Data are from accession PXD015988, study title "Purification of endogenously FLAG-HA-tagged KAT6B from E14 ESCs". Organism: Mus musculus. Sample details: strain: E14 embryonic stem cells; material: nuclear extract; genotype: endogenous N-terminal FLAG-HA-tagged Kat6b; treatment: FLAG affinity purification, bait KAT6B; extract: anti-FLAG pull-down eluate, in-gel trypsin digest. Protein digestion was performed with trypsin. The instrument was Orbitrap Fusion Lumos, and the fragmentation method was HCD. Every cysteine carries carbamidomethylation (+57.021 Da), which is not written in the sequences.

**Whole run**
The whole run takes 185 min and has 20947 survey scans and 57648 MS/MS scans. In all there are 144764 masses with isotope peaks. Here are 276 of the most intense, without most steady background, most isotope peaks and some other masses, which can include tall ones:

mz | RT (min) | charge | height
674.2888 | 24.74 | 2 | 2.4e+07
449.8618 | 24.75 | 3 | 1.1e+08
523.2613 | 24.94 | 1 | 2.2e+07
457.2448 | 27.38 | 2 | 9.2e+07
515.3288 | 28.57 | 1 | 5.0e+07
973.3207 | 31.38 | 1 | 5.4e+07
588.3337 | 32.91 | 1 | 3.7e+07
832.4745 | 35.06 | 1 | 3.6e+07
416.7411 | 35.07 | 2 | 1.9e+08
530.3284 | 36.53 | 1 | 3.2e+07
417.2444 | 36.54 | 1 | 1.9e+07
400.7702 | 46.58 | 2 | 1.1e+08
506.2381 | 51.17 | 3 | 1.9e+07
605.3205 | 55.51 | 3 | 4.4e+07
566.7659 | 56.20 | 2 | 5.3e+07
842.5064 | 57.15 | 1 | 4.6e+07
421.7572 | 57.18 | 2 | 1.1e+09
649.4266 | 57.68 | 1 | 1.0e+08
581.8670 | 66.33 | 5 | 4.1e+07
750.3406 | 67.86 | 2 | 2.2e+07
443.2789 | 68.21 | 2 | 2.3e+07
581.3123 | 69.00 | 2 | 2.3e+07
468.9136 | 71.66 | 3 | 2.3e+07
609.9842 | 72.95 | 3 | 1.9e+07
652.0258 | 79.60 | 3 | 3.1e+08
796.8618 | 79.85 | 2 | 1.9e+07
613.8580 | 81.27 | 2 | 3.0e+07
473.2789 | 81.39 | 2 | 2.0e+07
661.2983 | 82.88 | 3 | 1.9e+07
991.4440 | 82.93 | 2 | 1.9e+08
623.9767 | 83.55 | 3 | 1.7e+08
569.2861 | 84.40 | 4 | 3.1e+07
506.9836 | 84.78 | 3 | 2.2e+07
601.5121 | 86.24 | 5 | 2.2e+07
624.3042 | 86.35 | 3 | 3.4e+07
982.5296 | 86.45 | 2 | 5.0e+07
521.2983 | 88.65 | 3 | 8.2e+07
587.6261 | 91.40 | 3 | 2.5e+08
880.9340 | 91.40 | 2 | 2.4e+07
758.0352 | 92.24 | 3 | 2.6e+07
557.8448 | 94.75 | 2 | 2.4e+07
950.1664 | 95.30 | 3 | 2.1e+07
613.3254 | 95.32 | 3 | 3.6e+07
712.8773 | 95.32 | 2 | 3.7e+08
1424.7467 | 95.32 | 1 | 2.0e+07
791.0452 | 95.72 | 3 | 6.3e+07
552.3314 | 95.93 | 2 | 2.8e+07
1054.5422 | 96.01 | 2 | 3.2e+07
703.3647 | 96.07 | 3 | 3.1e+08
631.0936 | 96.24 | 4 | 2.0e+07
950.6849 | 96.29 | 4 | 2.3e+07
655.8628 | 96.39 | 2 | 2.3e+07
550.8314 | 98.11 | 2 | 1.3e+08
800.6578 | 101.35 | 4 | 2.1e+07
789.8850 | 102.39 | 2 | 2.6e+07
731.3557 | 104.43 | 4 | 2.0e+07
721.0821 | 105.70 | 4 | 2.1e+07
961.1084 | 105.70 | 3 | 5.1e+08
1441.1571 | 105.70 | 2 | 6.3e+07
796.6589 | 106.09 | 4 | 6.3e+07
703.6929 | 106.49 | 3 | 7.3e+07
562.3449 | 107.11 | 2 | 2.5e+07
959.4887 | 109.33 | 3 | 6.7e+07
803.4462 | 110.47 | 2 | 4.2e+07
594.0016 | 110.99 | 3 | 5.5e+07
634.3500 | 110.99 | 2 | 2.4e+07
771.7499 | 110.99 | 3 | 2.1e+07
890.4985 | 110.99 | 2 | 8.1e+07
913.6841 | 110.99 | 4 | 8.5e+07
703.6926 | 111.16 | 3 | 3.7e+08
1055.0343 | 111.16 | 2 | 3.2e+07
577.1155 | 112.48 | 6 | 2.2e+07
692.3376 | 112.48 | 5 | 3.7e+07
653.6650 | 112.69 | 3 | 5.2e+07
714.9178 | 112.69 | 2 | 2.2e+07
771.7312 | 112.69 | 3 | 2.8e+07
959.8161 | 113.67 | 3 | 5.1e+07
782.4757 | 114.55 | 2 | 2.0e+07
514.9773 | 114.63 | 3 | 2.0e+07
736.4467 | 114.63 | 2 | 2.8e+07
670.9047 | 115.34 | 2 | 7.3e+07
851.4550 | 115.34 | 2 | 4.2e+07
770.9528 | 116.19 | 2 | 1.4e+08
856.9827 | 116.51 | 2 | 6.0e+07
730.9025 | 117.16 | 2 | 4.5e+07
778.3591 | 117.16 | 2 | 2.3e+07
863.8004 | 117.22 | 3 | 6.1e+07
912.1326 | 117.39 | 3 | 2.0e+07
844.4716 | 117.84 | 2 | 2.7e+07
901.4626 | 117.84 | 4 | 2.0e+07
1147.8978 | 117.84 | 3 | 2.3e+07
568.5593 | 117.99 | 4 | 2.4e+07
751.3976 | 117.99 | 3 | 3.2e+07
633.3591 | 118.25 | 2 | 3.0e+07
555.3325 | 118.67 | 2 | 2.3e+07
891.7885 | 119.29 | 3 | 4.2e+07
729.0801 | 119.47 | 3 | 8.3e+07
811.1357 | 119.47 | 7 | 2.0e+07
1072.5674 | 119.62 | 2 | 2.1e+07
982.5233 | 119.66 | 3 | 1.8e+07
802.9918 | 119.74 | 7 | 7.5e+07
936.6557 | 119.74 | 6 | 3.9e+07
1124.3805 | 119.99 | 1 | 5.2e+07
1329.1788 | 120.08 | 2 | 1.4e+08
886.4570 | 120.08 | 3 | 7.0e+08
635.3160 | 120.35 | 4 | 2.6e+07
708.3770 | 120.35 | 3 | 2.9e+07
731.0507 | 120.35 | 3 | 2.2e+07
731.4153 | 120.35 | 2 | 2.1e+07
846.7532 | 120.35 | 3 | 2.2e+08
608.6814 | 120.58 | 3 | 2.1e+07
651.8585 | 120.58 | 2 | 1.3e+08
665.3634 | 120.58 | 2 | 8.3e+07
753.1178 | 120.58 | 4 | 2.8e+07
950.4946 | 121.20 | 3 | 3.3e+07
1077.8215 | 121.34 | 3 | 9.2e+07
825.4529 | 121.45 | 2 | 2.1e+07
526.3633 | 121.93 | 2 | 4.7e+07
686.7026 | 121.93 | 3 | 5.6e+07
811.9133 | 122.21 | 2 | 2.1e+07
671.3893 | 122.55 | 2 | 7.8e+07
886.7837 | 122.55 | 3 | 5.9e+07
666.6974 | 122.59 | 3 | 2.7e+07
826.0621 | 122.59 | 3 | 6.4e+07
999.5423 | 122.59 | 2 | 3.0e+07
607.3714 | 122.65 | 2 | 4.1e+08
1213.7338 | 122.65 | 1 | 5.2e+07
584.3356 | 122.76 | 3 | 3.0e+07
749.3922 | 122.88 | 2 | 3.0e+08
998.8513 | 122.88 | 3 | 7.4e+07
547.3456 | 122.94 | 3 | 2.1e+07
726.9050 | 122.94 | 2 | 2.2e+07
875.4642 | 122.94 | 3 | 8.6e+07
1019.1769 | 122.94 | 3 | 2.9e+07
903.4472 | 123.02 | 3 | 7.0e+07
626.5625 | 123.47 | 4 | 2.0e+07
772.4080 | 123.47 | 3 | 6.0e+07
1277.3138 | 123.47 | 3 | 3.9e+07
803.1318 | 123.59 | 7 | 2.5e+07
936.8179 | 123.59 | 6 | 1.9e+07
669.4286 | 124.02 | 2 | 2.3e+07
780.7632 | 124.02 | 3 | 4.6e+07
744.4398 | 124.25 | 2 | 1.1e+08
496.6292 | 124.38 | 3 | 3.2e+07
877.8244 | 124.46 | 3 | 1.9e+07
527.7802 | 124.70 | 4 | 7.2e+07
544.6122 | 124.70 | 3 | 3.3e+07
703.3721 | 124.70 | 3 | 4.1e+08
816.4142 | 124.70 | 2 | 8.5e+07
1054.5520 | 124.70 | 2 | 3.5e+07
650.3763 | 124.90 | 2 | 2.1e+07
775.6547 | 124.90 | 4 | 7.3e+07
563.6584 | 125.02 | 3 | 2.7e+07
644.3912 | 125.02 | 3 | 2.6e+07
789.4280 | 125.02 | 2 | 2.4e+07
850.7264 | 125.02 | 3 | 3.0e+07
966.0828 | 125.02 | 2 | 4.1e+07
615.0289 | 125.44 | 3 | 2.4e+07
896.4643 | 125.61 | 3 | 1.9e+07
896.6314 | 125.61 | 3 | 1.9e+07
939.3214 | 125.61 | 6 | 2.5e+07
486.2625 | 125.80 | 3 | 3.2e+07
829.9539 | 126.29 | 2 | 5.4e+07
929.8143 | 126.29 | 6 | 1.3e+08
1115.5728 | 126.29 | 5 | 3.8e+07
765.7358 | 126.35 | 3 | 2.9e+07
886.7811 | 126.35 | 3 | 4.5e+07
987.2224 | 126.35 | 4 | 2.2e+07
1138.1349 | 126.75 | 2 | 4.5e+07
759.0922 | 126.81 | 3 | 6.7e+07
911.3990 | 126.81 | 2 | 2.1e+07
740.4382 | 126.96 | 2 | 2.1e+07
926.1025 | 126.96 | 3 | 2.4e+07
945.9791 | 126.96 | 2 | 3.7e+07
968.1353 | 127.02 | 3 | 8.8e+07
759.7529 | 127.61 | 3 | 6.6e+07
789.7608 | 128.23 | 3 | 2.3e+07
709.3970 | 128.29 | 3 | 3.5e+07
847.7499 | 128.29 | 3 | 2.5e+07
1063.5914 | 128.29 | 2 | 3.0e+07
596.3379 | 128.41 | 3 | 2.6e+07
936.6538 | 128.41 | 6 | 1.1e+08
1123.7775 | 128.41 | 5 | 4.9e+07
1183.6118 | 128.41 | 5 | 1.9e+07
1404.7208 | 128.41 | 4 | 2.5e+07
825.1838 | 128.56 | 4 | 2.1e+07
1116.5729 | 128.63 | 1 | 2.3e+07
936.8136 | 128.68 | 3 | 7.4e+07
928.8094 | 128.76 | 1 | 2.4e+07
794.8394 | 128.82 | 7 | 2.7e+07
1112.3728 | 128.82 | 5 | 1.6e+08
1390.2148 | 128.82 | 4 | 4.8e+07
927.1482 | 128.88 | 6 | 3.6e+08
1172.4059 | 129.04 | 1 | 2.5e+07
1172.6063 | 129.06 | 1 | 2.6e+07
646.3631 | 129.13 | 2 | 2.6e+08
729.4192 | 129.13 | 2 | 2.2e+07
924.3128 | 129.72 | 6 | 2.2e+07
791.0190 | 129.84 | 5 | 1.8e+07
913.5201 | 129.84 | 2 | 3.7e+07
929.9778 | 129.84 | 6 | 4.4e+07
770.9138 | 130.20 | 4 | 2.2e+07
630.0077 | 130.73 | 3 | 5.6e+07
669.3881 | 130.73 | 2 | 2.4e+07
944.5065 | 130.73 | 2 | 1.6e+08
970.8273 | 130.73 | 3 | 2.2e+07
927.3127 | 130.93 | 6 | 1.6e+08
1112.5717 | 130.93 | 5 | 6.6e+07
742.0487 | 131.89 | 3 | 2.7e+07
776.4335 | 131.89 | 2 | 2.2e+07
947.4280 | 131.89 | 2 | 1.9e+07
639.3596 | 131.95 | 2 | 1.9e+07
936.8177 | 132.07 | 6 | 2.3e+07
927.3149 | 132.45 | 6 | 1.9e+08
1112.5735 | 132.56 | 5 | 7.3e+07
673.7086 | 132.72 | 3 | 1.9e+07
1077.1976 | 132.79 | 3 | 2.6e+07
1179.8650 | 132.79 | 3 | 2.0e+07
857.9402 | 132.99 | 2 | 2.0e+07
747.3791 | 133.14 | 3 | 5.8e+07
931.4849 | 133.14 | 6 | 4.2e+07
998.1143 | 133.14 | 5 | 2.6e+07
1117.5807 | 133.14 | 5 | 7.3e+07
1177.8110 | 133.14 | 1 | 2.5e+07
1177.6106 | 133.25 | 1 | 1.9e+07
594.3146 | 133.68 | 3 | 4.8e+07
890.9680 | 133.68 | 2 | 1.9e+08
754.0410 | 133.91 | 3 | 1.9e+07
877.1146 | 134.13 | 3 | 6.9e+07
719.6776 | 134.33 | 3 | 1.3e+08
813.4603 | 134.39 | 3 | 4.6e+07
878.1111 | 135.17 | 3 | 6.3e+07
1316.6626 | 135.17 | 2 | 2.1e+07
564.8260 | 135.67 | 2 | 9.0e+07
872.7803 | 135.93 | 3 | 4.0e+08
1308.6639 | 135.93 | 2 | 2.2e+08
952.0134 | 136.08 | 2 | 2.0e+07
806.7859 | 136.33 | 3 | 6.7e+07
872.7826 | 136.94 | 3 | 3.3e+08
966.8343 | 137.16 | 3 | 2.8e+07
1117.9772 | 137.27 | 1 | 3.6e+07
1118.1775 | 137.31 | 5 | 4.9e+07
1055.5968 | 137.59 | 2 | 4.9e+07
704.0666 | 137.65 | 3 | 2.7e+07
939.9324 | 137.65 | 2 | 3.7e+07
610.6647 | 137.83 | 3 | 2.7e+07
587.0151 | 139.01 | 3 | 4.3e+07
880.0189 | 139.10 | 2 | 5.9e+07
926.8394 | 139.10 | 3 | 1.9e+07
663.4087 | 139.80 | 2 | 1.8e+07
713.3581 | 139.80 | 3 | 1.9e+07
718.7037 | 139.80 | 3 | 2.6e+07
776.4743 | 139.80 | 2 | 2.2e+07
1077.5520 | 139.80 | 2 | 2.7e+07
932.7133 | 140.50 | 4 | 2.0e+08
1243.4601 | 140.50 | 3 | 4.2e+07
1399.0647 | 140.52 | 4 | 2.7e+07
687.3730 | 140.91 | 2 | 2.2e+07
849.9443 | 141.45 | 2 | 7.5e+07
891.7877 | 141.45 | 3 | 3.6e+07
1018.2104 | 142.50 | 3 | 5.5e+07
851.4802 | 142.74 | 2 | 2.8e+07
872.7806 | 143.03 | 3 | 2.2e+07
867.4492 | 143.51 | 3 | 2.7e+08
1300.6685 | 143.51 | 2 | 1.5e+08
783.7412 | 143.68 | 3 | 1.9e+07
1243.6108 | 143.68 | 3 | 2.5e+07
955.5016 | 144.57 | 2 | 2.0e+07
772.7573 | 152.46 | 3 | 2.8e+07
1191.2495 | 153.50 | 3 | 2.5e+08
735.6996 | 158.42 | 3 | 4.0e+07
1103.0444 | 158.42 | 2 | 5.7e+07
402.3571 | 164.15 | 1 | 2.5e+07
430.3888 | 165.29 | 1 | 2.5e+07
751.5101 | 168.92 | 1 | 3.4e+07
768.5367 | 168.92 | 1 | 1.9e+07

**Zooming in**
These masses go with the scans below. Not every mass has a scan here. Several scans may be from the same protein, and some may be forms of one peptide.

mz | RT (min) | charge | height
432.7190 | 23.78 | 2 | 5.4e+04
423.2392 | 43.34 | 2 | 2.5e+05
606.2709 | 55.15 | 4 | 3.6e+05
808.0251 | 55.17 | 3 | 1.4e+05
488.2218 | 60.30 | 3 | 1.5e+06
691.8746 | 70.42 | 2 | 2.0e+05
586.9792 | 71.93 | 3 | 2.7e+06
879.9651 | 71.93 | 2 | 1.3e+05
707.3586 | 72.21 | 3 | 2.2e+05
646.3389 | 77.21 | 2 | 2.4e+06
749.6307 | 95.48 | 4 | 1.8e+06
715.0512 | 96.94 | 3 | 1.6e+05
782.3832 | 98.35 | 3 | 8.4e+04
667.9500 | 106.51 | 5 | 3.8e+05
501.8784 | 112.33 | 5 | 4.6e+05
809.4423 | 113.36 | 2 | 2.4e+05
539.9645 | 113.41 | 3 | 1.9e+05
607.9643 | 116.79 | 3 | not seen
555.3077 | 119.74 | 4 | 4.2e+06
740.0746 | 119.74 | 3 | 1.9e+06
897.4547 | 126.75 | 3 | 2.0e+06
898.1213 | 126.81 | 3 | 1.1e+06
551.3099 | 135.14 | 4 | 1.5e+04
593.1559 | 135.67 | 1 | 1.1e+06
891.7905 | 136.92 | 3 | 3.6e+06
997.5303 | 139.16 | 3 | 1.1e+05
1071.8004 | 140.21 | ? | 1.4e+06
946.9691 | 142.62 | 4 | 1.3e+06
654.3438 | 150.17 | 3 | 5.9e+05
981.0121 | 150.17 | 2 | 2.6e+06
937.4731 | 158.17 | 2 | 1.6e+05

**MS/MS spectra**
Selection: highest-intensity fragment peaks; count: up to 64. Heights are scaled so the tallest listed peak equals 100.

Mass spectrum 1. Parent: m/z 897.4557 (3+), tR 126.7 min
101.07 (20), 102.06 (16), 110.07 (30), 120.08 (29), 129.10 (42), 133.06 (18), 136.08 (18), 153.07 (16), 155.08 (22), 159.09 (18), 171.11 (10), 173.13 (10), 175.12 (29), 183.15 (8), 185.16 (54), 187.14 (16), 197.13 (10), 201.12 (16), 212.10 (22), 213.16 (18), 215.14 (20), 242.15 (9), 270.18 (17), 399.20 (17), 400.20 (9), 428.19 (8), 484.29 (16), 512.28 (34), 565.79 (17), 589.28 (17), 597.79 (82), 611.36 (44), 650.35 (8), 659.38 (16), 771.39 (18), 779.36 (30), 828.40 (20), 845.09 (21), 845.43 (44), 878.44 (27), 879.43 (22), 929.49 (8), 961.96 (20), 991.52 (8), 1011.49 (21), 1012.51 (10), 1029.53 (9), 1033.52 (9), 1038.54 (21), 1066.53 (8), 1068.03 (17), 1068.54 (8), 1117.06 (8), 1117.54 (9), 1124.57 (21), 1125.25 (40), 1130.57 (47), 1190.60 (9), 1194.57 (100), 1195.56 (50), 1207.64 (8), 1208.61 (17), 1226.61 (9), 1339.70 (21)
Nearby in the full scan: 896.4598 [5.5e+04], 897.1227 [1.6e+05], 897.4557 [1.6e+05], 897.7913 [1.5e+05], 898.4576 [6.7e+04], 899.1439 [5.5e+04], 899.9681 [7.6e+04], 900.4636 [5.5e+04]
Rank 1: GVPGPFLVCGPLSTLPNWM(ox)AEFKR isolated at M+1
Estimated confidence: very likely, 90%
Next best: none in contention
From: Lymphocyte-specific helicase (Hells, Q60848)
Fragment annotation: 102.06 = imm(E); 120.08 = imm(F); 129.10 = a2; 159.09 = imm(W); 175.12 = y1; 399.20 = y6++; 428.19 = internal CGPL; 512.28 = internal PGPFL; 565.79 = y9-CH4SO++; 589.28 = y9-NH3++; 597.79 = y9++; 611.36 = internal PGPFLV; 650.35 = y5; 845.09 = y22+++; 845.43 = y22+++ isotope; 961.96 = y16++; 1011.49 = y17++; 1068.03 = y18++; 1130.57 = y9-CH4SO; 1194.57 = y9

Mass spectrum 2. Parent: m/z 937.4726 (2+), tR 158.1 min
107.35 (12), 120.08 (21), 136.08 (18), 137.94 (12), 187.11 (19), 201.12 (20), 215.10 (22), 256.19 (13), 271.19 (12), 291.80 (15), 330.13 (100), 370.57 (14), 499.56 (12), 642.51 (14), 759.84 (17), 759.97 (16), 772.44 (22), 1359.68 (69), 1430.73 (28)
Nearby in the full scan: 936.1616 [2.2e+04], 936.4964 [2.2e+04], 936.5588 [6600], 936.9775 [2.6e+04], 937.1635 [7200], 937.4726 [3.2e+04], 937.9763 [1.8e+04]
Rank 1: DVDLATEEEVLEELLR isolated at M+1
Estimated confidence: very likely, 90%
Next best: none in contention
From: Nibrin (Nbn, Q9R207)
Fragment annotation: 187.11 = a2; 215.10 = b2; 330.13 = b3; 772.44 = y6; 1359.68 = y11; 1430.73 = y12

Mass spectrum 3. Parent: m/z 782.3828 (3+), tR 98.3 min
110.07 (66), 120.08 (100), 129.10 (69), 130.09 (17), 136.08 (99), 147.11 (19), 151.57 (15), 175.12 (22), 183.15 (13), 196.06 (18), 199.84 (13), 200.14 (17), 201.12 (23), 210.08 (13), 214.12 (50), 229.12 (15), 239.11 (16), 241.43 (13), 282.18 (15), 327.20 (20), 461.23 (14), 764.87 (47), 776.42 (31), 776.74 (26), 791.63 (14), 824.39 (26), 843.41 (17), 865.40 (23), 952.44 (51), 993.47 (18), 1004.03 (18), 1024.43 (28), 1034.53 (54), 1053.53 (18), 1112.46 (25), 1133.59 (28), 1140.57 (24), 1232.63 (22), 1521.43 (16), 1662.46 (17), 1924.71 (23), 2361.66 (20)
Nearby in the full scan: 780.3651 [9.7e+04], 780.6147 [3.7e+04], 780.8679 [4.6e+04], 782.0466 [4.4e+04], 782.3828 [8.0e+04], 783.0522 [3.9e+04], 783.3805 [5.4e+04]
Rank 1: FRVEYEPLVVCSSCLDVSGK isolated at M+1
Estimated confidence: very likely, 90%
Next best: none in contention
From: Nibrin (Nbn, Q9R207)
Fragment annotation: 120.08 = imm(F); 129.10 = y1-H2O; 130.09 = y1-NH3; 136.08 = imm(Y); 147.11 = y1; 461.23 = b7++; 824.39 = b6; 865.40 = y8; 952.44 = y9; 1034.53 = b8; 1112.46 = y10; 1133.59 = b9

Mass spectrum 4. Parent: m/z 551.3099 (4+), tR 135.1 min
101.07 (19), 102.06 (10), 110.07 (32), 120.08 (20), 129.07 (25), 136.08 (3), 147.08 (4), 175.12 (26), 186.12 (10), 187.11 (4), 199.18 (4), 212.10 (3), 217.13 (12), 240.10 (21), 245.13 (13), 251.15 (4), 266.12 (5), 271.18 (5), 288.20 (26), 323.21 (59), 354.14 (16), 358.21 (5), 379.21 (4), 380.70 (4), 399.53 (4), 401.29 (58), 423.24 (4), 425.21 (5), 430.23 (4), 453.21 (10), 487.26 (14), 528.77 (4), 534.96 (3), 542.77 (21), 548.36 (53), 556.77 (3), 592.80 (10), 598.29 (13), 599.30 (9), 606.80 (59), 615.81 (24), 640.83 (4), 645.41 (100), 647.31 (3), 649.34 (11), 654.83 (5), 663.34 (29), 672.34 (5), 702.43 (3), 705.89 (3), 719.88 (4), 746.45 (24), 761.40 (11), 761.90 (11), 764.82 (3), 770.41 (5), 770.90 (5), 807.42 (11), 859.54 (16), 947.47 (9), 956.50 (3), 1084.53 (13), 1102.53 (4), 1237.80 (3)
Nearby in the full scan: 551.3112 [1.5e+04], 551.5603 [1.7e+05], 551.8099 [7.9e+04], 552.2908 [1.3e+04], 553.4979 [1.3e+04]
Rank 1: EQNVLHMLHQILTPFLLR
Estimated confidence: near certain, 99%
Next best: none in contention
From: Lymphocyte-specific helicase (Hells, Q60848)
Fragment annotation: 101.07 = imm(Q); 102.06 = a1; 110.07 = imm(H); 120.08 = imm(F); 175.12 = y1; 217.13 = internal PF-CO; 240.10 = b2-H2O; 245.13 = internal PF; 251.15 = internal LH; 266.12 = internal HQ; 271.18 = y2-NH3; 288.20 = y2; 323.21 = y5++; 354.14 = b3-H2O; 358.21 = internal PFL; 379.21 = internal LHQ; 401.29 = y3; 453.21 = b4-H2O; 542.77 = b9-H2O++; 548.36 = y4; 606.80 = b10-H2O++; 615.81 = b10++; 645.41 = y5; 663.34 = b11-H2O++; 672.34 = b11++; 719.88 = b12-H2O++; 746.45 = y6; 770.41 = b13-H2O++; 770.90 = b13-NH3++; 859.54 = y7; 947.47 = b8-H2O; 1084.53 = b9-H2O

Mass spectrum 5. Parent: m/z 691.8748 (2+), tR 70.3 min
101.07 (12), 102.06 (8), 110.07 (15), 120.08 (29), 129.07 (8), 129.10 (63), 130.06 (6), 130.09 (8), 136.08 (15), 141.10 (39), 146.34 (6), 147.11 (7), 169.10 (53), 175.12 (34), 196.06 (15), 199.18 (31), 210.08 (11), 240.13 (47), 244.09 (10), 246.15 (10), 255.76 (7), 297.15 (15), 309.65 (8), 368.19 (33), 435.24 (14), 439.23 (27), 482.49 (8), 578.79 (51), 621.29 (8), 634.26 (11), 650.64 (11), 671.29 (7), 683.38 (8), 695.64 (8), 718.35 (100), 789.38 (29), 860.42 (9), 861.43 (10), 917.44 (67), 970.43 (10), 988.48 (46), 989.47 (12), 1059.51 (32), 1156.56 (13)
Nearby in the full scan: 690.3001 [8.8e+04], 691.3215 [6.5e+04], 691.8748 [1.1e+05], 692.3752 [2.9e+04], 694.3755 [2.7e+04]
Rank 1: LLPAAGAAPGEPYR
Estimated confidence: near certain, 99%
Next best: none in contention
From: Nibrin (Nbn, Q9R207)
Fragment annotation: 101.07 = internal AG-CO; 102.06 = imm(E); 129.07 = internal AG; 136.08 = imm(Y); 141.10 = internal PA-CO; 169.10 = internal PA; 175.12 = y1; 199.18 = a2; 240.13 = internal PAA; 297.15 = internal PAAG; 368.19 = internal PAAGA; 435.24 = y3; 439.23 = internal PAAGAA; 578.79 = y12++; 621.29 = y5; 718.35 = y6; 789.38 = y7; 860.42 = y8; 917.44 = y9; 988.48 = y10; 1059.51 = y11; 1156.56 = y12

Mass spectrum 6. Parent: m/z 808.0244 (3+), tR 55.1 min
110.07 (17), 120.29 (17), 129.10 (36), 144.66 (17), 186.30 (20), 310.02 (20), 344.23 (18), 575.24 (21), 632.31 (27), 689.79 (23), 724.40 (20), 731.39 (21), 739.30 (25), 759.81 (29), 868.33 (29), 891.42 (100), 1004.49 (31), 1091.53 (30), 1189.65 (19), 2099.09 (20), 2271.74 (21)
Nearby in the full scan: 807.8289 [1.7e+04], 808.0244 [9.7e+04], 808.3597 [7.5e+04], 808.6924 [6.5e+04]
Rank 1: HKDNEDESSSTTSLCVEDIQK
Estimated confidence: very likely, 90%
Next best: none in contention
From: Lymphocyte-specific helicase (Hells, Q60848)
Fragment annotation: 110.07 = imm(H); 129.10 = y1-H2O; 632.31 = y5; 731.39 = y6; 739.30 = b6; 868.33 = b7; 891.42 = y7; 1004.49 = y8; 1091.53 = y9

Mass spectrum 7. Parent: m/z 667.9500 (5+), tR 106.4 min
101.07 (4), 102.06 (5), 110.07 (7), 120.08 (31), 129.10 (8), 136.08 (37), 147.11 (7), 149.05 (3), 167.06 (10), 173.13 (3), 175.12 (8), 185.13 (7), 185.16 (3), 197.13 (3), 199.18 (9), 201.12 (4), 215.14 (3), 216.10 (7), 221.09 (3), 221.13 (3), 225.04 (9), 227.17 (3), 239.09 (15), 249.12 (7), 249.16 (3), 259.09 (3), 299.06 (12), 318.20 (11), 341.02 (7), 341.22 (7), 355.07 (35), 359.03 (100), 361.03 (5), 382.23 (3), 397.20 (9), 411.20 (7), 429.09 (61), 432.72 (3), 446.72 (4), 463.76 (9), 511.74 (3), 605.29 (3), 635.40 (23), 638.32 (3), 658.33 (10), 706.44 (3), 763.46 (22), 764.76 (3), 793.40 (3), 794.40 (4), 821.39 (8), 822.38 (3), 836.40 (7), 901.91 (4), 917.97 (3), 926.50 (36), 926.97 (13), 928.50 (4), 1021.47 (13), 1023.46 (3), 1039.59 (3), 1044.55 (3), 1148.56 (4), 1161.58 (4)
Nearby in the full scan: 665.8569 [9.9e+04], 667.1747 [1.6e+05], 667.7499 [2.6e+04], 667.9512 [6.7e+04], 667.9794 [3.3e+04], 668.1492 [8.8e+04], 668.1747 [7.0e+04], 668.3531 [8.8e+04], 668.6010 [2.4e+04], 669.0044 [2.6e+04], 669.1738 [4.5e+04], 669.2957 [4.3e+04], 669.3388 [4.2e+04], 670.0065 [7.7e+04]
Rank 1: FERPQYAEILLAHPDAPMSQIYGAPHLLR isolated at M+2
Estimated confidence: very likely, 85%
Next best: none in contention
From: Mortality factor 4-like protein 2 (Morf4l2, Q9R0Q4)
Fragment annotation: 101.07 = imm(Q); 102.06 = imm(E); 110.07 = imm(H); 120.08 = imm(F); 136.08 = imm(Y); 175.12 = y1; 249.12 = a2; 318.20 = y5++; 382.23 = y7++; 411.20 = b6++; 446.72 = b7++; 463.76 = y8++; 635.40 = y5; 658.33 = b5; 706.44 = y6; 763.46 = y7; 793.40 = a6; 794.40 = a6 isotope; 821.39 = b6; 917.97 = b16-NH3++; 926.50 = y8; 1021.47 = b8; 1039.59 = y9

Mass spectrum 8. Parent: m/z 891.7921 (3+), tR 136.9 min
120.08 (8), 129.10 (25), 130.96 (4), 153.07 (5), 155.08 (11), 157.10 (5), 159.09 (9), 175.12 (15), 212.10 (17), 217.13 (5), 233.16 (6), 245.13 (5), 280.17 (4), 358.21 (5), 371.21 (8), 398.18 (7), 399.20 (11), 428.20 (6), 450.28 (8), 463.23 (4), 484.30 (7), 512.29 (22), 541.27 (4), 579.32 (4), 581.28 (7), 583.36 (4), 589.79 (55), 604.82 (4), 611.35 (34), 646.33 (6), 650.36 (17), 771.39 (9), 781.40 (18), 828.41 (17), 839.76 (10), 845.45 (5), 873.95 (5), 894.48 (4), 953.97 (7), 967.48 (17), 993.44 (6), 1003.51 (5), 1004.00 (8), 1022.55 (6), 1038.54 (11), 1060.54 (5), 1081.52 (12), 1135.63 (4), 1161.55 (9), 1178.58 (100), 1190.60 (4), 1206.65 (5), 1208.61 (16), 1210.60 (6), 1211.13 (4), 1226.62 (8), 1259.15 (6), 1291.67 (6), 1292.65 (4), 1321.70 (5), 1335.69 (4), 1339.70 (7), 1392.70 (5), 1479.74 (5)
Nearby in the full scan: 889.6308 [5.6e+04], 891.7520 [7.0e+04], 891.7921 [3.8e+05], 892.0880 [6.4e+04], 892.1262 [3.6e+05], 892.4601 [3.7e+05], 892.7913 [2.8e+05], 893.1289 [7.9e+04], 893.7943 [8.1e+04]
Rank 1: GVPGPFLVCGPLSTLPNWMAEFKR
Estimated confidence: near certain, 99%
Next best: none in contention
From: Lymphocyte-specific helicase (Hells, Q60848)
Fragment annotation: 120.08 = imm(F); 129.10 = a2; 155.08 = internal PG; 157.10 = b2; 159.09 = imm(W); 175.12 = y1; 212.10 = internal PN; 217.13 = y3-NH3++; 245.13 = internal PF; 358.21 = internal PFL; 398.18 = internal PNW; 399.20 = internal PGPF; 428.20 = internal CGPL; 450.28 = y3; 512.29 = internal PGPFL; 541.27 = y8++; 579.32 = y4; 581.28 = y9-NH3++; 589.79 = y9++; 611.35 = internal PGPFLV; 646.33 = y10++; 650.36 = y5; 781.40 = y6; 839.76 = y22+++; 845.45 = y14++; 873.95 = y15++; 953.97 = y16++; 967.48 = y7; 1081.52 = y8; 1161.55 = y9-NH3; 1178.58 = y9; 1210.60 = y21++; 1259.15 = y22++; 1291.67 = y10; 1392.70 = y11; 1479.74 = y12

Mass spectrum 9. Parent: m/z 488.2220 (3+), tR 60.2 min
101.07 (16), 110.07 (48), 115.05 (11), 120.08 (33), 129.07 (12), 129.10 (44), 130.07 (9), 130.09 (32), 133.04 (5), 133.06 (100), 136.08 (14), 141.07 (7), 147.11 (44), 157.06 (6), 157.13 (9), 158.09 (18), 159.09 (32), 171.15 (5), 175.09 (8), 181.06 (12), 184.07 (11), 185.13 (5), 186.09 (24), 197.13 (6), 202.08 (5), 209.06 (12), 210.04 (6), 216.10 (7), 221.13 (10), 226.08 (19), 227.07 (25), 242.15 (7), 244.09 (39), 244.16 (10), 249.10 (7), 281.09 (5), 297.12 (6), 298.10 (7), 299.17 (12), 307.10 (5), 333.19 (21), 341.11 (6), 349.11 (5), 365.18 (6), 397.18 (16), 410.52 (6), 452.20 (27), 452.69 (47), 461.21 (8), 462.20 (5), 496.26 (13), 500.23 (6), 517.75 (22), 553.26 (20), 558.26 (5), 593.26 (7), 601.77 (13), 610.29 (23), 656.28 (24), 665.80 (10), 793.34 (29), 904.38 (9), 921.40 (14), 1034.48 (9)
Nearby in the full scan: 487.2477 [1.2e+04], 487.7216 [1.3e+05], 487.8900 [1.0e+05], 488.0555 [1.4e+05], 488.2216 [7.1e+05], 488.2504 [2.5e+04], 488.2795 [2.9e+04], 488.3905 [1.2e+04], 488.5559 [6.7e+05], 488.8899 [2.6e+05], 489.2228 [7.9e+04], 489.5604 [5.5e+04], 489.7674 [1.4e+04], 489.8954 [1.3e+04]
Rank 1: DQNALQHCYWK
Estimated confidence: near certain, 99%
Next best: none in contention
From: Lymphocyte-specific helicase (Hells, Q60848)
Fragment annotation: 101.07 = imm(Q); 110.07 = imm(H); 129.10 = y1-H2O; 130.09 = y1-NH3; 133.04 = imm(C(cam)); 136.08 = imm(Y); 147.11 = y1; 157.13 = internal AL-CO; 158.09 = internal NA-CO; 159.09 = imm(W); 185.13 = internal AL; 186.09 = internal NA; 216.10 = a2; 226.08 = b2-H2O; 227.07 = b2-NH3; 242.15 = internal LQ; 244.09 = b2; 298.10 = internal HC; 299.17 = internal NAL; 333.19 = y2; 341.11 = b3-NH3; 397.18 = y5++; 452.69 = y6-NH3++; 461.21 = y6++; 496.26 = y3; 517.75 = y7++; 553.26 = y8++; 601.77 = y9-NH3++; 610.29 = y9++; 656.28 = y4; 665.80 = y10-NH3++; 793.34 = y5; 904.38 = y6-NH3; 921.40 = y6; 1034.48 = y7

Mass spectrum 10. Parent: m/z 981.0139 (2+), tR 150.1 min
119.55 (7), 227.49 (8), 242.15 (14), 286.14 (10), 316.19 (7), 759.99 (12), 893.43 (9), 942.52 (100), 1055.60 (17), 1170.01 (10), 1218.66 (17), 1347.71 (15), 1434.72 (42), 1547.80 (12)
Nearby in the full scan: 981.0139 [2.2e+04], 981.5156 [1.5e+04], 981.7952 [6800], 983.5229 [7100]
Rank 1: DGIQLSEYLPEVTDLLR
Estimated confidence: very likely, 90%
Next best: none in contention
From: Nuclear pore complex protein Nup133 (Nup133, Q8R0G9)
Fragment annotation: 242.15 = internal IQ; 286.14 = b3; 942.52 = y8; 1055.60 = y9; 1218.66 = y10; 1347.71 = y11; 1434.72 = y12; 1547.80 = y13

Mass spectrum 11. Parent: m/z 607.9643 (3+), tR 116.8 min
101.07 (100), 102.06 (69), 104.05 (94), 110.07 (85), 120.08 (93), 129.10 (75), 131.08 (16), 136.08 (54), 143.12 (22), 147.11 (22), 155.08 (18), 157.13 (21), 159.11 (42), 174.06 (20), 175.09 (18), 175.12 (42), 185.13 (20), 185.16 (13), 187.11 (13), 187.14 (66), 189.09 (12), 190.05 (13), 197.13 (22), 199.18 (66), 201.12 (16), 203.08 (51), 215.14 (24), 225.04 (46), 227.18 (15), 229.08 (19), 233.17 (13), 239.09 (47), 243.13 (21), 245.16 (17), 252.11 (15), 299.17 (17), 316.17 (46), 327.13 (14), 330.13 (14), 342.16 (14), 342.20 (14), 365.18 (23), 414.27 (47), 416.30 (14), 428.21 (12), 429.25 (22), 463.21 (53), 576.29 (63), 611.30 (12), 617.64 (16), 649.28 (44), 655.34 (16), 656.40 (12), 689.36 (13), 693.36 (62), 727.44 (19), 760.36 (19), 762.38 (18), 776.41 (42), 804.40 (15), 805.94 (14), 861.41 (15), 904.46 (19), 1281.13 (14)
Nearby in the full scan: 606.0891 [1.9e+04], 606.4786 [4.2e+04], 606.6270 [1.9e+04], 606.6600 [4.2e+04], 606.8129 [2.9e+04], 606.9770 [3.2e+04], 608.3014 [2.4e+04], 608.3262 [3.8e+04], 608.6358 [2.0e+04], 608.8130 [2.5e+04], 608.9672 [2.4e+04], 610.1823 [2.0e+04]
Rank 1: SAMSEIEGIQSLICQR
Estimated confidence: very likely, 90%
Next best: none in contention
From: Rho guanine nucleotide exchange factor 18 (Arhgef18, Q6P9R4)
Fragment annotation: 101.07 = imm(Q); 102.06 = imm(E); 104.05 = imm(M); 131.08 = a2; 175.12 = y1; 463.21 = y3; 576.29 = y4; 776.41 = y6; 904.46 = y7

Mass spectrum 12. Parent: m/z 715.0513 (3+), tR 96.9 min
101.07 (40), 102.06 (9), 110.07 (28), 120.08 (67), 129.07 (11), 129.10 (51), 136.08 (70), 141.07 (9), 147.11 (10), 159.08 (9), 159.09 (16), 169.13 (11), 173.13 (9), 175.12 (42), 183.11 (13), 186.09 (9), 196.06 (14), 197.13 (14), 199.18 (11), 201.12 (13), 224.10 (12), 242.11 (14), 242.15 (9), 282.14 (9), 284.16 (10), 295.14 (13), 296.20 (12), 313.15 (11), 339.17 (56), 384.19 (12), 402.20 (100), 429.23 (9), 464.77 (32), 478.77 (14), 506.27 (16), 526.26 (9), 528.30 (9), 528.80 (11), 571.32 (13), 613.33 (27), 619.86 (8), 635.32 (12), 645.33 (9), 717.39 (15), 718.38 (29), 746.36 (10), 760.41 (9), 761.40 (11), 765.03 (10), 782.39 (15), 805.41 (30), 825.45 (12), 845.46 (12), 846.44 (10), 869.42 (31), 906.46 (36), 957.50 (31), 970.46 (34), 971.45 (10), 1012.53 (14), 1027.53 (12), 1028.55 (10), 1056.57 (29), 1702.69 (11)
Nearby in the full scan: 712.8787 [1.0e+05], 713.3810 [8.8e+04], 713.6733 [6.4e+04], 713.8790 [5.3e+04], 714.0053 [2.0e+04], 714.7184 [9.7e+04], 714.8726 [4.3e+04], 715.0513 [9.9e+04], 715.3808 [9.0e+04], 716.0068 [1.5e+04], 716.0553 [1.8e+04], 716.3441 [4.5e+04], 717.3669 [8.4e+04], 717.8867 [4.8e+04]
Rank 1: QGTLQIHPVVVTSFEIAM(ox)R isolated at M+1
Estimated confidence: very likely, 90%
Next best: none in contention
From: Lymphocyte-specific helicase (Hells, Q60848)
Fragment annotation: 101.07 = a1; 102.06 = imm(E); 110.07 = imm(H); 120.08 = imm(F); 175.12 = y1; 186.09 = b2; 296.20 = internal PVV; 478.77 = b9-H2O++; 506.27 = y4; 526.26 = y9-H2O++; 528.30 = b10-H2O++; 528.80 = b10-H2O++ isotope; 571.32 = y5-CH4SO; 635.32 = y5; 718.38 = y6-CH4SO; 760.41 = b7-H2O; 761.40 = b7-NH3; 782.39 = y6; 805.41 = y7-CH4SO; 869.42 = y7; 957.50 = b9-NH3; 970.46 = y8; 1056.57 = b10-NH3

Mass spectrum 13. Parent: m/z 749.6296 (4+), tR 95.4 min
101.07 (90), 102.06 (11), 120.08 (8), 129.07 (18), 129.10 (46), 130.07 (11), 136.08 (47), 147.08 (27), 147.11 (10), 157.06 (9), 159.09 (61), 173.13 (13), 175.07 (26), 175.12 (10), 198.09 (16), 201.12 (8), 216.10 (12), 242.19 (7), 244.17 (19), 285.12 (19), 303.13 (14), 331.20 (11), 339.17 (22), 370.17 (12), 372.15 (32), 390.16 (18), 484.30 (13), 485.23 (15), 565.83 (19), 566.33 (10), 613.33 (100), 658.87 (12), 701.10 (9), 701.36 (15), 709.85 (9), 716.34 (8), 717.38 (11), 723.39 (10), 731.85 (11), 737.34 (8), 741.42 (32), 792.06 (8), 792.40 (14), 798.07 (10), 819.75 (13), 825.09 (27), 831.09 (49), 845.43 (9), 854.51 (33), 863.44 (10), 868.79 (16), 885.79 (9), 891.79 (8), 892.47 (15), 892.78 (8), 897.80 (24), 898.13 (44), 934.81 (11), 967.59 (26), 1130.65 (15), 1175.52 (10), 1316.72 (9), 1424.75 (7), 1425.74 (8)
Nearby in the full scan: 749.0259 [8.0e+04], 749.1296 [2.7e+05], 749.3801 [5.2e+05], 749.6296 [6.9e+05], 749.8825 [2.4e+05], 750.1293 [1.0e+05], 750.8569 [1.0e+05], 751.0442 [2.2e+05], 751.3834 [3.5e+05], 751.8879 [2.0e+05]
Rank 1: VSITCKASQDVSTTVAWYQQKPGQSPK isolated at M+1
Estimated confidence: toss-up, 55%
Next best: none in contention
From: Immunoglobulin kappa chain variable 6-17 (Igkv6-17, P01633), if the peptide is right
Fragment annotation: 101.07 = imm(Q); 129.10 = y1-H2O; 136.08 = imm(Y); 147.11 = y1; 159.09 = imm(W); 244.17 = y2; 331.20 = y3; 370.17 = internal PGQS; 613.33 = y6; 741.42 = y7

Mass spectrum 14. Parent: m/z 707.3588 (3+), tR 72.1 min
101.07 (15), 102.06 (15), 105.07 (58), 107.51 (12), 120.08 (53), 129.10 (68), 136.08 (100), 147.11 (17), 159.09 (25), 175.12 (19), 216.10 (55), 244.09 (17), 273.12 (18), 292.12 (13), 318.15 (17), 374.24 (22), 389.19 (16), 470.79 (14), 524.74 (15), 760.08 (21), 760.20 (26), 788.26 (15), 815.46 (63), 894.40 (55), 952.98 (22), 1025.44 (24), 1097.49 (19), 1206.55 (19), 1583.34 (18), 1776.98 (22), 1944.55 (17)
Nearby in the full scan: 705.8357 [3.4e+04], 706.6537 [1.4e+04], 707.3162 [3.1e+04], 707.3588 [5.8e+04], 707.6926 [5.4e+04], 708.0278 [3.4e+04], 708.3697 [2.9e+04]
Rank 1: SQGNVDNKEYAVNEVVGGIK
Estimated confidence: very likely, 90%
Next best: none in contention
From: Mortality factor 4-like protein 2 (Morf4l2, Q9R0Q4)
Fragment annotation: 101.07 = imm(Q); 102.06 = imm(E); 129.10 = y1-H2O; 136.08 = imm(Y); 147.11 = y1; 216.10 = b2; 273.12 = b3; 374.24 = y4; 815.46 = y8; 952.98 = y18++; 1206.55 = b11

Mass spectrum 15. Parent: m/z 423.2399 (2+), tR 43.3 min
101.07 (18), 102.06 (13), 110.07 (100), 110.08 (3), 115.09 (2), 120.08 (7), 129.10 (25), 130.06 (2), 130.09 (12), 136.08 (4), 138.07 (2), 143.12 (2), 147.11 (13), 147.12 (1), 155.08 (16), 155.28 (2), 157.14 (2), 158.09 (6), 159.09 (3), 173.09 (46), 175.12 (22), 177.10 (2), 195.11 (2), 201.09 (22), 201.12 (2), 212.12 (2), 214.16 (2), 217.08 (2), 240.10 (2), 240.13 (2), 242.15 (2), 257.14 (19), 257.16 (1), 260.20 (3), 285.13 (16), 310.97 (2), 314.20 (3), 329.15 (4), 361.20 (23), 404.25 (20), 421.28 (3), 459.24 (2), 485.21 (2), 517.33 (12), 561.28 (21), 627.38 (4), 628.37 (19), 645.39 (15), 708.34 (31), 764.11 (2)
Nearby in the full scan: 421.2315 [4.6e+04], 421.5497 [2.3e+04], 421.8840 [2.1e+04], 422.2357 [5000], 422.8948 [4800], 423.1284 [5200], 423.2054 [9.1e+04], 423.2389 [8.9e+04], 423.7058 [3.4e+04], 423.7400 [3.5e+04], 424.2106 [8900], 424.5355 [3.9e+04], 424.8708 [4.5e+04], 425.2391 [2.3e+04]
Rank 1: AEQLGSLK
Estimated confidence: near certain, 99%
Next best: none in contention
From: Nuclear pore complex protein Nup133 (Nup133, Q8R0G9)
Fragment annotation: 101.07 = imm(Q); 102.06 = imm(E); 129.10 = y1-H2O; 130.09 = y1-NH3; 147.11 = y1; 173.09 = a2; 201.09 = b2; 260.20 = y2; 314.20 = y6-H2O++; 329.15 = b3; 404.25 = y4; 517.33 = y5; 627.38 = y6-H2O; 628.37 = y6-NH3; 645.39 = y6

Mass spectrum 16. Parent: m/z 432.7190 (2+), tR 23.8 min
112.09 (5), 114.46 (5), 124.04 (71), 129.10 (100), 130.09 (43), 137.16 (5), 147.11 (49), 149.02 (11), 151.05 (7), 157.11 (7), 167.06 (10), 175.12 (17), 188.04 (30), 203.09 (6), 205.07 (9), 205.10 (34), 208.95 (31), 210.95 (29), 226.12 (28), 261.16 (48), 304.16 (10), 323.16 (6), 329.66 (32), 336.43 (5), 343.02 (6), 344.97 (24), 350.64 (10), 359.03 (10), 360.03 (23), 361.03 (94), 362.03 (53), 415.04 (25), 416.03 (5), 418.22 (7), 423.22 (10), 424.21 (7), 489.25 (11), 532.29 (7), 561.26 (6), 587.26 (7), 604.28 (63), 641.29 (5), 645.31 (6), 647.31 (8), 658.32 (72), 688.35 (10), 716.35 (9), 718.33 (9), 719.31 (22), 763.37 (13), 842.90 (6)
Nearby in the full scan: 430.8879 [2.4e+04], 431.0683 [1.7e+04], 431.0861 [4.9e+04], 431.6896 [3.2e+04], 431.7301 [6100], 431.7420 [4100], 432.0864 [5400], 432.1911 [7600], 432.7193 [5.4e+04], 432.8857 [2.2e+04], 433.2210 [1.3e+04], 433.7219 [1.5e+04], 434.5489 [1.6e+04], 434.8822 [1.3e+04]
Rank 1: RFNADNK
Estimated confidence: near certain, 99%
Next best: none in contention
From: Lymphocyte-specific helicase (Hells, Q60848)
Fragment annotation: 112.09 = imm(R-NH3); 129.10 = y1-H2O; 130.09 = y1-NH3; 147.11 = y1; 261.16 = y2; 418.22 = b3; 424.21 = prec-NH3++; 489.25 = b4; 561.26 = y5; 587.26 = b5-NH3; 604.28 = b5; 718.33 = b6

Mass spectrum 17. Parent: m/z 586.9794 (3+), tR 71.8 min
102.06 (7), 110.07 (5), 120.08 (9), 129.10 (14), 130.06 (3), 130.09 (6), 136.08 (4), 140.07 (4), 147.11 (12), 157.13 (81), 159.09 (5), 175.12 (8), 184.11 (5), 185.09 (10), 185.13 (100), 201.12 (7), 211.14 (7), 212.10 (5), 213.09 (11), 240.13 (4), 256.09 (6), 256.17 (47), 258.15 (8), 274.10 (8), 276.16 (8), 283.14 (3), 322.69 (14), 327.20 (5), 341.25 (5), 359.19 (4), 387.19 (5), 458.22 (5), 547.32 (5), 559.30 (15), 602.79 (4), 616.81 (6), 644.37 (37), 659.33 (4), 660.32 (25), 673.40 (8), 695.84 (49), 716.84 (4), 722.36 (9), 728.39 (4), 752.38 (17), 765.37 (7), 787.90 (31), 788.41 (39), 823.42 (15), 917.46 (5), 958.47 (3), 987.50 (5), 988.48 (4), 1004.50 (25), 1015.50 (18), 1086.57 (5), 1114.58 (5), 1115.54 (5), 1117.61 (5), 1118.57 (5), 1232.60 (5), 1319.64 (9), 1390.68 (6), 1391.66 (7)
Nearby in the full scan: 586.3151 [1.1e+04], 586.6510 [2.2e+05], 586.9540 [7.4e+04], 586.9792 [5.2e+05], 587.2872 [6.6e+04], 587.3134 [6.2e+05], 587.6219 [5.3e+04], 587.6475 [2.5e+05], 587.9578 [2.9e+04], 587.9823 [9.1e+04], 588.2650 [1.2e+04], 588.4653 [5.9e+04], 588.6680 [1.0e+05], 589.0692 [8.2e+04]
Rank 1: LAALASDISEDRLQEK
Estimated confidence: near certain, 99%
Next best: none in contention
From: Nuclear pore complex protein Nup133 (Nup133, Q8R0G9)
Fragment annotation: 102.06 = imm(E); 129.10 = y1-H2O; 130.09 = y1-NH3; 147.11 = y1; 157.13 = a2; 185.13 = b2; 201.12 = internal IS; 256.09 = internal ASD-H2O; 256.17 = b3; 258.15 = y2-H2O; 274.10 = internal ASD; 276.16 = y2; 327.20 = internal AALA; 387.19 = y3-NH3; 559.30 = y9++; 616.81 = y10++; 660.32 = y11++; 673.40 = y5; 695.84 = y12++; 752.38 = y13++; 787.90 = y14++; 788.41 = y14++ isotope; 823.42 = y15++; 917.46 = y7; 1004.50 = y8; 1232.60 = y10; 1319.64 = y11; 1390.68 = y12

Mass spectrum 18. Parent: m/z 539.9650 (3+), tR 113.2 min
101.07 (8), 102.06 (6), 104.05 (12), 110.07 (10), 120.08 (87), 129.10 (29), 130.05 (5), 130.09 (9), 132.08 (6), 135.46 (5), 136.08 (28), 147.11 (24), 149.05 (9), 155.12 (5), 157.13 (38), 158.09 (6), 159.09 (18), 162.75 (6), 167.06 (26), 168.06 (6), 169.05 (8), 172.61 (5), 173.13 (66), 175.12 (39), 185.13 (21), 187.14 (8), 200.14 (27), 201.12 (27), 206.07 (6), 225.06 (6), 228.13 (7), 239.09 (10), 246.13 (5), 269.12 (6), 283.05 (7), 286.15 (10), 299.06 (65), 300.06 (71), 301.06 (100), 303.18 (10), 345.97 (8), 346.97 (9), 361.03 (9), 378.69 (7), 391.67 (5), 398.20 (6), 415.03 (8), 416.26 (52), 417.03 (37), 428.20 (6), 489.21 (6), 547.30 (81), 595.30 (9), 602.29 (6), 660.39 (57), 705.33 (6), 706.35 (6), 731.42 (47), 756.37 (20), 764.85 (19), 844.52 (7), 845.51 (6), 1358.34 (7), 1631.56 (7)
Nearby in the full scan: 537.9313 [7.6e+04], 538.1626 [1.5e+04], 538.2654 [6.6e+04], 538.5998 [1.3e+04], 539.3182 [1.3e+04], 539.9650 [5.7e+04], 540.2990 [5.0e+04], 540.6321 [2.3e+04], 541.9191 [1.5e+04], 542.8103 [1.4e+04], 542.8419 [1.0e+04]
Rank 1: TVQCIATIALMIQR
Estimated confidence: near certain, 99%
Next best: none in contention
From: Lymphocyte-specific helicase (Hells, Q60848)
Fragment annotation: 101.07 = imm(Q); 104.05 = imm(M); 158.09 = y1-NH3; 173.13 = a2; 175.12 = y1; 201.12 = b2; 286.15 = y2-NH3; 303.18 = y2; 416.26 = y3; 489.21 = b4; 547.30 = y4; 602.29 = b5; 660.39 = y5; 731.42 = y6; 756.37 = b7-H2O

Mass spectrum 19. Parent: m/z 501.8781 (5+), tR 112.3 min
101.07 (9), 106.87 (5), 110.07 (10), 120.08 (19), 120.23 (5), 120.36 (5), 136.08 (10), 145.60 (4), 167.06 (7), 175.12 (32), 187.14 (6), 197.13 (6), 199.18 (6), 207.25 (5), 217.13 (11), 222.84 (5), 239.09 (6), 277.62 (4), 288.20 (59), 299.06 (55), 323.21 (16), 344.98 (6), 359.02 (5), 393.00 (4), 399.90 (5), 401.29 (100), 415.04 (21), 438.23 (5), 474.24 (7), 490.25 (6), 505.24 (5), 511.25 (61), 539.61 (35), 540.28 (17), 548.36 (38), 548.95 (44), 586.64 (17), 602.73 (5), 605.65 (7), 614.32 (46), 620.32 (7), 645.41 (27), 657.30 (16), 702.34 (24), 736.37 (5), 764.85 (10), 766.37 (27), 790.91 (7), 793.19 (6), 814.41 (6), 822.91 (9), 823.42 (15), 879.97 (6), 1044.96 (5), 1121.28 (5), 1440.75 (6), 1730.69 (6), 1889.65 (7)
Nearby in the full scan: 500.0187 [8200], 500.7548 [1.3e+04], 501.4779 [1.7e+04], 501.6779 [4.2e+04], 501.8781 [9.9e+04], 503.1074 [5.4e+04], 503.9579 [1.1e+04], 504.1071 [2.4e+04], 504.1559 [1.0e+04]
Rank 1: EREQNVLHM(ox)LHQILTPFLLR isolated at M+2
Estimated confidence: near certain, 98%
Next best: none in contention
From: Lymphocyte-specific helicase (Hells, Q60848)
Fragment annotation: 101.07 = imm(Q); 110.07 = imm(H); 120.08 = imm(F); 175.12 = y1; 288.20 = y2; 323.21 = y5++; 401.29 = y3; 511.25 = b12+++; 548.36 = y4; 548.95 = b13+++; 586.64 = b14+++; 620.32 = b15+++; 645.41 = y5; 657.30 = b5; 702.34 = b11++; 766.37 = b12++; 814.41 = b13-NH3++; 822.91 = b13++

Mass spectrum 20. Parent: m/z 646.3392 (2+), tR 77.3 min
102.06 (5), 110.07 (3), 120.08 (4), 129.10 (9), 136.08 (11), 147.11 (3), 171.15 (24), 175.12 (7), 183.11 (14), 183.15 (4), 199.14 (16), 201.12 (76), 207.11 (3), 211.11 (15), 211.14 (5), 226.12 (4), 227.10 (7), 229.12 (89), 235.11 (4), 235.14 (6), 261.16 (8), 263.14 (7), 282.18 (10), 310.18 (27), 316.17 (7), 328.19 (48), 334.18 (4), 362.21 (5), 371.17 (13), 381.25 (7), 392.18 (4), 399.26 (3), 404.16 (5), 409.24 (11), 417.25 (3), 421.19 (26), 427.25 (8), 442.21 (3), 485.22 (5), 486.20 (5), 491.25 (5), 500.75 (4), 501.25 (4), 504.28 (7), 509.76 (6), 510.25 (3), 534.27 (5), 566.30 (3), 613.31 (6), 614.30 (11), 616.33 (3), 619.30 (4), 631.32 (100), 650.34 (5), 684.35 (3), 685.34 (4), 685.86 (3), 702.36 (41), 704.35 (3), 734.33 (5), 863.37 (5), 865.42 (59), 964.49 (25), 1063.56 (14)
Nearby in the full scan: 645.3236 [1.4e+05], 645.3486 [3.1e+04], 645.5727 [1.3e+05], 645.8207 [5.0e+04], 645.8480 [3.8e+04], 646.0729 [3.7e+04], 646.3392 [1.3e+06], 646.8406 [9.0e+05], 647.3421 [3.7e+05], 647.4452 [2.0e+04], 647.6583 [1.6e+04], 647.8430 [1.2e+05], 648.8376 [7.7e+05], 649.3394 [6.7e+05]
Rank 1: EVVVYAPLCNK
Estimated confidence: near certain, 99%
Next best: none in contention
From: Lymphocyte-specific helicase (Hells, Q60848)
Fragment annotation: 102.06 = a1; 129.10 = y1-H2O; 136.08 = imm(Y); 147.11 = y1; 171.15 = internal VV-CO; 183.15 = internal PL-CO; 199.14 = internal VV; 201.12 = a2; 207.11 = internal YA-CO; 211.11 = b2-H2O; 211.14 = internal PL; 229.12 = b2; 235.11 = internal YA; 235.14 = internal VY-CO; 261.16 = y2; 263.14 = internal VY; 282.18 = internal APL; 310.18 = b3-H2O; 316.17 = y5++; 328.19 = b3; 334.18 = internal VYA; 362.21 = internal VVY; 371.17 = internal PLC; 399.26 = a4; 404.16 = y3-NH3; 409.24 = b4-H2O; 421.19 = y3; 427.25 = b4; 442.21 = internal APLC; 485.22 = internal PLCN; 534.27 = y4; 614.30 = y5-NH3; 631.32 = y5; 685.34 = y6-NH3; 702.36 = y6; 865.42 = y7; 964.49 = y8; 1063.56 = y9

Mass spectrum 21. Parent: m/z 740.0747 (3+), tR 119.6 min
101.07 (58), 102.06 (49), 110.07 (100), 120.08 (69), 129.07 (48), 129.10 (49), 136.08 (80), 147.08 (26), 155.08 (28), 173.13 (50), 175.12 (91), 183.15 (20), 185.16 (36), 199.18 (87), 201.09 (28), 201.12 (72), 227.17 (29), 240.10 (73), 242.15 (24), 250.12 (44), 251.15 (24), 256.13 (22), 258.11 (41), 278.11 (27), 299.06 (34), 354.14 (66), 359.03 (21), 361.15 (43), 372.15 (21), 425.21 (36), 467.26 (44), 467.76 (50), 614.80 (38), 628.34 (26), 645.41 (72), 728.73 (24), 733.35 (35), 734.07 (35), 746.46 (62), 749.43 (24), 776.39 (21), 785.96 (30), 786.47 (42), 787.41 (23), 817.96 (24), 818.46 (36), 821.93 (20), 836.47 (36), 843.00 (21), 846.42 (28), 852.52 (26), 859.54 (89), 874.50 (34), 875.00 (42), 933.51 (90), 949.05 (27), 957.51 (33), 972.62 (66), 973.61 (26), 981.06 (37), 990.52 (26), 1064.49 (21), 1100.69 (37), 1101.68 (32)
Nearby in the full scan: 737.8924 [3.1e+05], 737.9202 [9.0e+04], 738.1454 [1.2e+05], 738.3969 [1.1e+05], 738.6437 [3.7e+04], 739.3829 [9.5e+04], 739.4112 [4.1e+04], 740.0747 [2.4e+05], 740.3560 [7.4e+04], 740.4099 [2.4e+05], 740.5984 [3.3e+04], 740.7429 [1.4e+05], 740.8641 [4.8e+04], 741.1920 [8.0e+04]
Relative to scan 4, the neutral mass is about 15.99 Da heavier. The peaks in common include scan 4's y1, y5, y6 and y7.
Rank 1: EQNVLHM(ox)LHQILTPFLLR
Estimated confidence: near certain, 99%
Next best: none in contention
From: Lymphocyte-specific helicase (Hells, Q60848)
Fragment annotation: 101.07 = imm(Q); 102.06 = a1; 110.07 = imm(H); 120.08 = imm(F); 175.12 = y1; 199.18 = internal IL-CO; 227.17 = internal IL; 240.10 = b2-H2O; 242.15 = internal QI; 251.15 = internal LH; 258.11 = b2; 354.14 = b3-H2O; 372.15 = b3; 614.80 = b10-H2O++; 645.41 = y5; 734.07 = prec-H2O+++; 746.46 = y6; 749.43 = y12++; 787.41 = b13++; 817.96 = y13++; 818.46 = y13++ isotope; 859.54 = y7; 874.50 = y14++; 875.00 = y14++ isotope; 957.51 = b16-NH3++; 972.62 = y8; 981.06 = y16++; 1100.69 = y9

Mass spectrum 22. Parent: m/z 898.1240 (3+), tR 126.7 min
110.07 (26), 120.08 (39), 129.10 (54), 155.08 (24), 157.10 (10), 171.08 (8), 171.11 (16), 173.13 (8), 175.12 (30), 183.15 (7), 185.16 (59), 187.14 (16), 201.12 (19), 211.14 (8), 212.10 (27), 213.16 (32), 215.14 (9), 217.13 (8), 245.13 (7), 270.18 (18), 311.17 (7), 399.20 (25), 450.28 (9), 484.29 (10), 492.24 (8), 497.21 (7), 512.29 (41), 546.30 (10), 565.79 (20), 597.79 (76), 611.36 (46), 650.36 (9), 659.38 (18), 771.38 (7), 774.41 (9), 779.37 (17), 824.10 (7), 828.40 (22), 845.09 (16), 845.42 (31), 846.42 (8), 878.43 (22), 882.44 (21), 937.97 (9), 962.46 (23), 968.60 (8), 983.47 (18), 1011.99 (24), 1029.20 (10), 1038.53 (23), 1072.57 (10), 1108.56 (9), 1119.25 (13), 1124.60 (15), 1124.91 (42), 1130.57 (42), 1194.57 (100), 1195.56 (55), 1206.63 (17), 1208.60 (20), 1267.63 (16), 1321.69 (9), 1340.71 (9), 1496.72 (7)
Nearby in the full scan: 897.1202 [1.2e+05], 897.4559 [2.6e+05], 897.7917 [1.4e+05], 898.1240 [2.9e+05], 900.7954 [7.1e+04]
Rank 1: GVPGPFLVCGPLSTLPN(deam)WM(ox)AEFKR isolated at M+2
Estimated confidence: very likely, 90%
Next best: none in contention
From: Lymphocyte-specific helicase (Hells, Q60848)
Fragment annotation: 120.08 = imm(F); 129.10 = a2; 157.10 = b2; 175.12 = y1; 217.13 = y3-NH3++; 311.17 = b4; 399.20 = y6++; 450.28 = y3; 492.24 = y7++; 512.29 = internal PGPFL; 611.36 = internal PGPFLV; 650.36 = y5; 845.42 = y14-NH3++; 882.44 = y15++; 962.46 = y16++; 983.47 = y7; 1011.99 = y17++; 1195.56 = y9; 1267.63 = y22++; 1496.72 = y12

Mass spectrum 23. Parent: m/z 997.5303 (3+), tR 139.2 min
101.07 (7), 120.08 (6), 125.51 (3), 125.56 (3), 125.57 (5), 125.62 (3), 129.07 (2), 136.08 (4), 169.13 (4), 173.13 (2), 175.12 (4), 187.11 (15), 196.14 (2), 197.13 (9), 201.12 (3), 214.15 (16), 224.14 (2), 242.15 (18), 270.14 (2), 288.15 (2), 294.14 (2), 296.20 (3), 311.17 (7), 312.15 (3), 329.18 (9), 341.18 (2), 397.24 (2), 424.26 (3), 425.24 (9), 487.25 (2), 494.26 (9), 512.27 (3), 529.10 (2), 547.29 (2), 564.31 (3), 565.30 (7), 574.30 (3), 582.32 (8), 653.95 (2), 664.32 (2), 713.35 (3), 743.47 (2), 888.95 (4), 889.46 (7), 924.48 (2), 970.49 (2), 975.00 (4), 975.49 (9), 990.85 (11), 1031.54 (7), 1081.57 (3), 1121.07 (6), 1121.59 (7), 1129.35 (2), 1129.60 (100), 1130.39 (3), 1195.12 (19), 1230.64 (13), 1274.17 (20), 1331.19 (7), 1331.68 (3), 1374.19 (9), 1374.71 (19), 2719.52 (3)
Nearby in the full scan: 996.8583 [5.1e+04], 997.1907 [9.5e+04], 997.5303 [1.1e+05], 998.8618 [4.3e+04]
Rank 1: QLSLSAMPVLTAPQLISLYICDENRR isolated at M+2
Estimated confidence: very likely, 90%
Next best: none in contention
From: Nuclear pore complex protein Nup133 (Nup133, Q8R0G9)
Fragment annotation: 101.07 = a1; 136.08 = imm(Y); 169.13 = internal PV-CO; 173.13 = internal LS-CO; 175.12 = y1; 197.13 = internal PV; 201.12 = internal LS; 214.15 = a2; 224.14 = b2-H2O; 242.15 = b2; 270.14 = internal TAP; 288.15 = internal SLS; 311.17 = b3-H2O; 312.15 = b3-NH3; 329.18 = b3; 424.26 = b4-H2O; 425.24 = b4-NH3; 512.27 = b5-NH3; 574.30 = y4; 582.32 = b6-H2O; 713.35 = b7-H2O; 888.95 = y14++; 924.48 = y15++; 975.00 = y16++; 990.85 = prec-H2O+++; 1031.54 = y17++; 1121.07 = y19-NH3++; 1129.60 = y19++; 1195.12 = y20++; 1230.64 = y21++; 1274.17 = y22++; 1374.19 = y24++

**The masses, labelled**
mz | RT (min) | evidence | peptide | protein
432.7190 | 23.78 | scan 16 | RFNADNK | Hells
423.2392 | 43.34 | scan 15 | AEQLGSLK | Nup133
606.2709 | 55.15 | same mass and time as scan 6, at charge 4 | HKDNEDESSSTTSLCVEDIQK | Hells
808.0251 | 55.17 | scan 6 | HKDNEDESSSTTSLCVEDIQK | Hells
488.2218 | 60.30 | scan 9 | DQNALQHCYWK | Hells
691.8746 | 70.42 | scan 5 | LLPAAGAAPGEPYR | Nbn
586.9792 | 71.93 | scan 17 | LAALASDISEDRLQEK | Nup133
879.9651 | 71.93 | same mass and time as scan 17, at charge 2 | LAALASDISEDRLQEK | Nup133
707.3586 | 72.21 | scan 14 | SQGNVDNKEYAVNEVVGGIK | Morf4l2
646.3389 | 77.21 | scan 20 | EVVVYAPLCNK | Hells
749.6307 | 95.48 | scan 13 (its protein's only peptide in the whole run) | VSITCKASQDVSTTVAWYQQKPGQSPK isolated at M+1 (uncertain) | Igkv6-17, if the peptide is right (rests on one peptide)
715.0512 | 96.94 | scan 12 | QGTLQIHPVVVTSFEIAM(ox)R isolated at M+1 | Hells
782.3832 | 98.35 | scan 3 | FRVEYEPLVVCSSCLDVSGK isolated at M+1 | Nbn
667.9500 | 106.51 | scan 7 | FERPQYAEILLAHPDAPMSQIYGAPHLLR isolated at M+2 | Morf4l2
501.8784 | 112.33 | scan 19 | EREQNVLHM(ox)LHQILTPFLLR isolated at M+2 | Hells
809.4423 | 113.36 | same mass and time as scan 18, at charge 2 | TVQCIATIALMIQR | Hells
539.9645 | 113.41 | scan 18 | TVQCIATIALMIQR | Hells
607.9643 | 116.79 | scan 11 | SAMSEIEGIQSLICQR | Arhgef18
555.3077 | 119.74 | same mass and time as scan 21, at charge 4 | EQNVLHM(ox)LHQILTPFLLR | Hells
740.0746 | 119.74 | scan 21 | EQNVLHM(ox)LHQILTPFLLR | Hells
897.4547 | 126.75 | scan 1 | GVPGPFLVCGPLSTLPNWM(ox)AEFKR isolated at M+1 | Hells
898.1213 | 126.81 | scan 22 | GVPGPFLVCGPLSTLPN(deam)WM(ox)AEFKR isolated at M+2 | Hells
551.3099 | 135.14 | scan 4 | EQNVLHMLHQILTPFLLR | Hells
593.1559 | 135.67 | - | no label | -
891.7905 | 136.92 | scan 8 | GVPGPFLVCGPLSTLPNWMAEFKR | Hells
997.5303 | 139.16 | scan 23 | QLSLSAMPVLTAPQLISLYICDENRR isolated at M+2 | Nup133
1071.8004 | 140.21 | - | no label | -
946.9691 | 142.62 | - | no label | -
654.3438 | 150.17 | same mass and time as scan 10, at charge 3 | DGIQLSEYLPEVTDLLR | Nup133
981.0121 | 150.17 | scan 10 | DGIQLSEYLPEVTDLLR | Nup133
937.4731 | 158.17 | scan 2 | DVDLATEEEVLEELLR isolated at M+1 | Nbn

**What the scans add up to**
- Scans 1, 4, 6, 8, 9, 12, 16, 18, 19, 20, 21 and 22: 9 peptides of Lymphocyte-specific helicase (Hells, Q60848). These scans cover residues 138-158, 238-275, 303-332, 355-361, 414-433 and 448-458 of its 821 residues.
- Scans 2, 3 and 5: 3 peptides of Nibrin (Nbn, Q9R207). These scans cover residues 4-17, 106-125 and 551-566 of its 751 residues.
- Scans 7 and 14: 2 peptides of Mortality factor 4-like protein 2 (Morf4l2, Q9R0Q4). These scans cover residues 168-187 and 202-230 of its 288 residues.
- Scans 10, 15, 17 and 23: 4 peptides of Nuclear pore complex protein Nup133 (Nup133, Q8R0G9). These scans cover residues 975-990, 1016-1041 and 1110-1134 of its 1155 residues.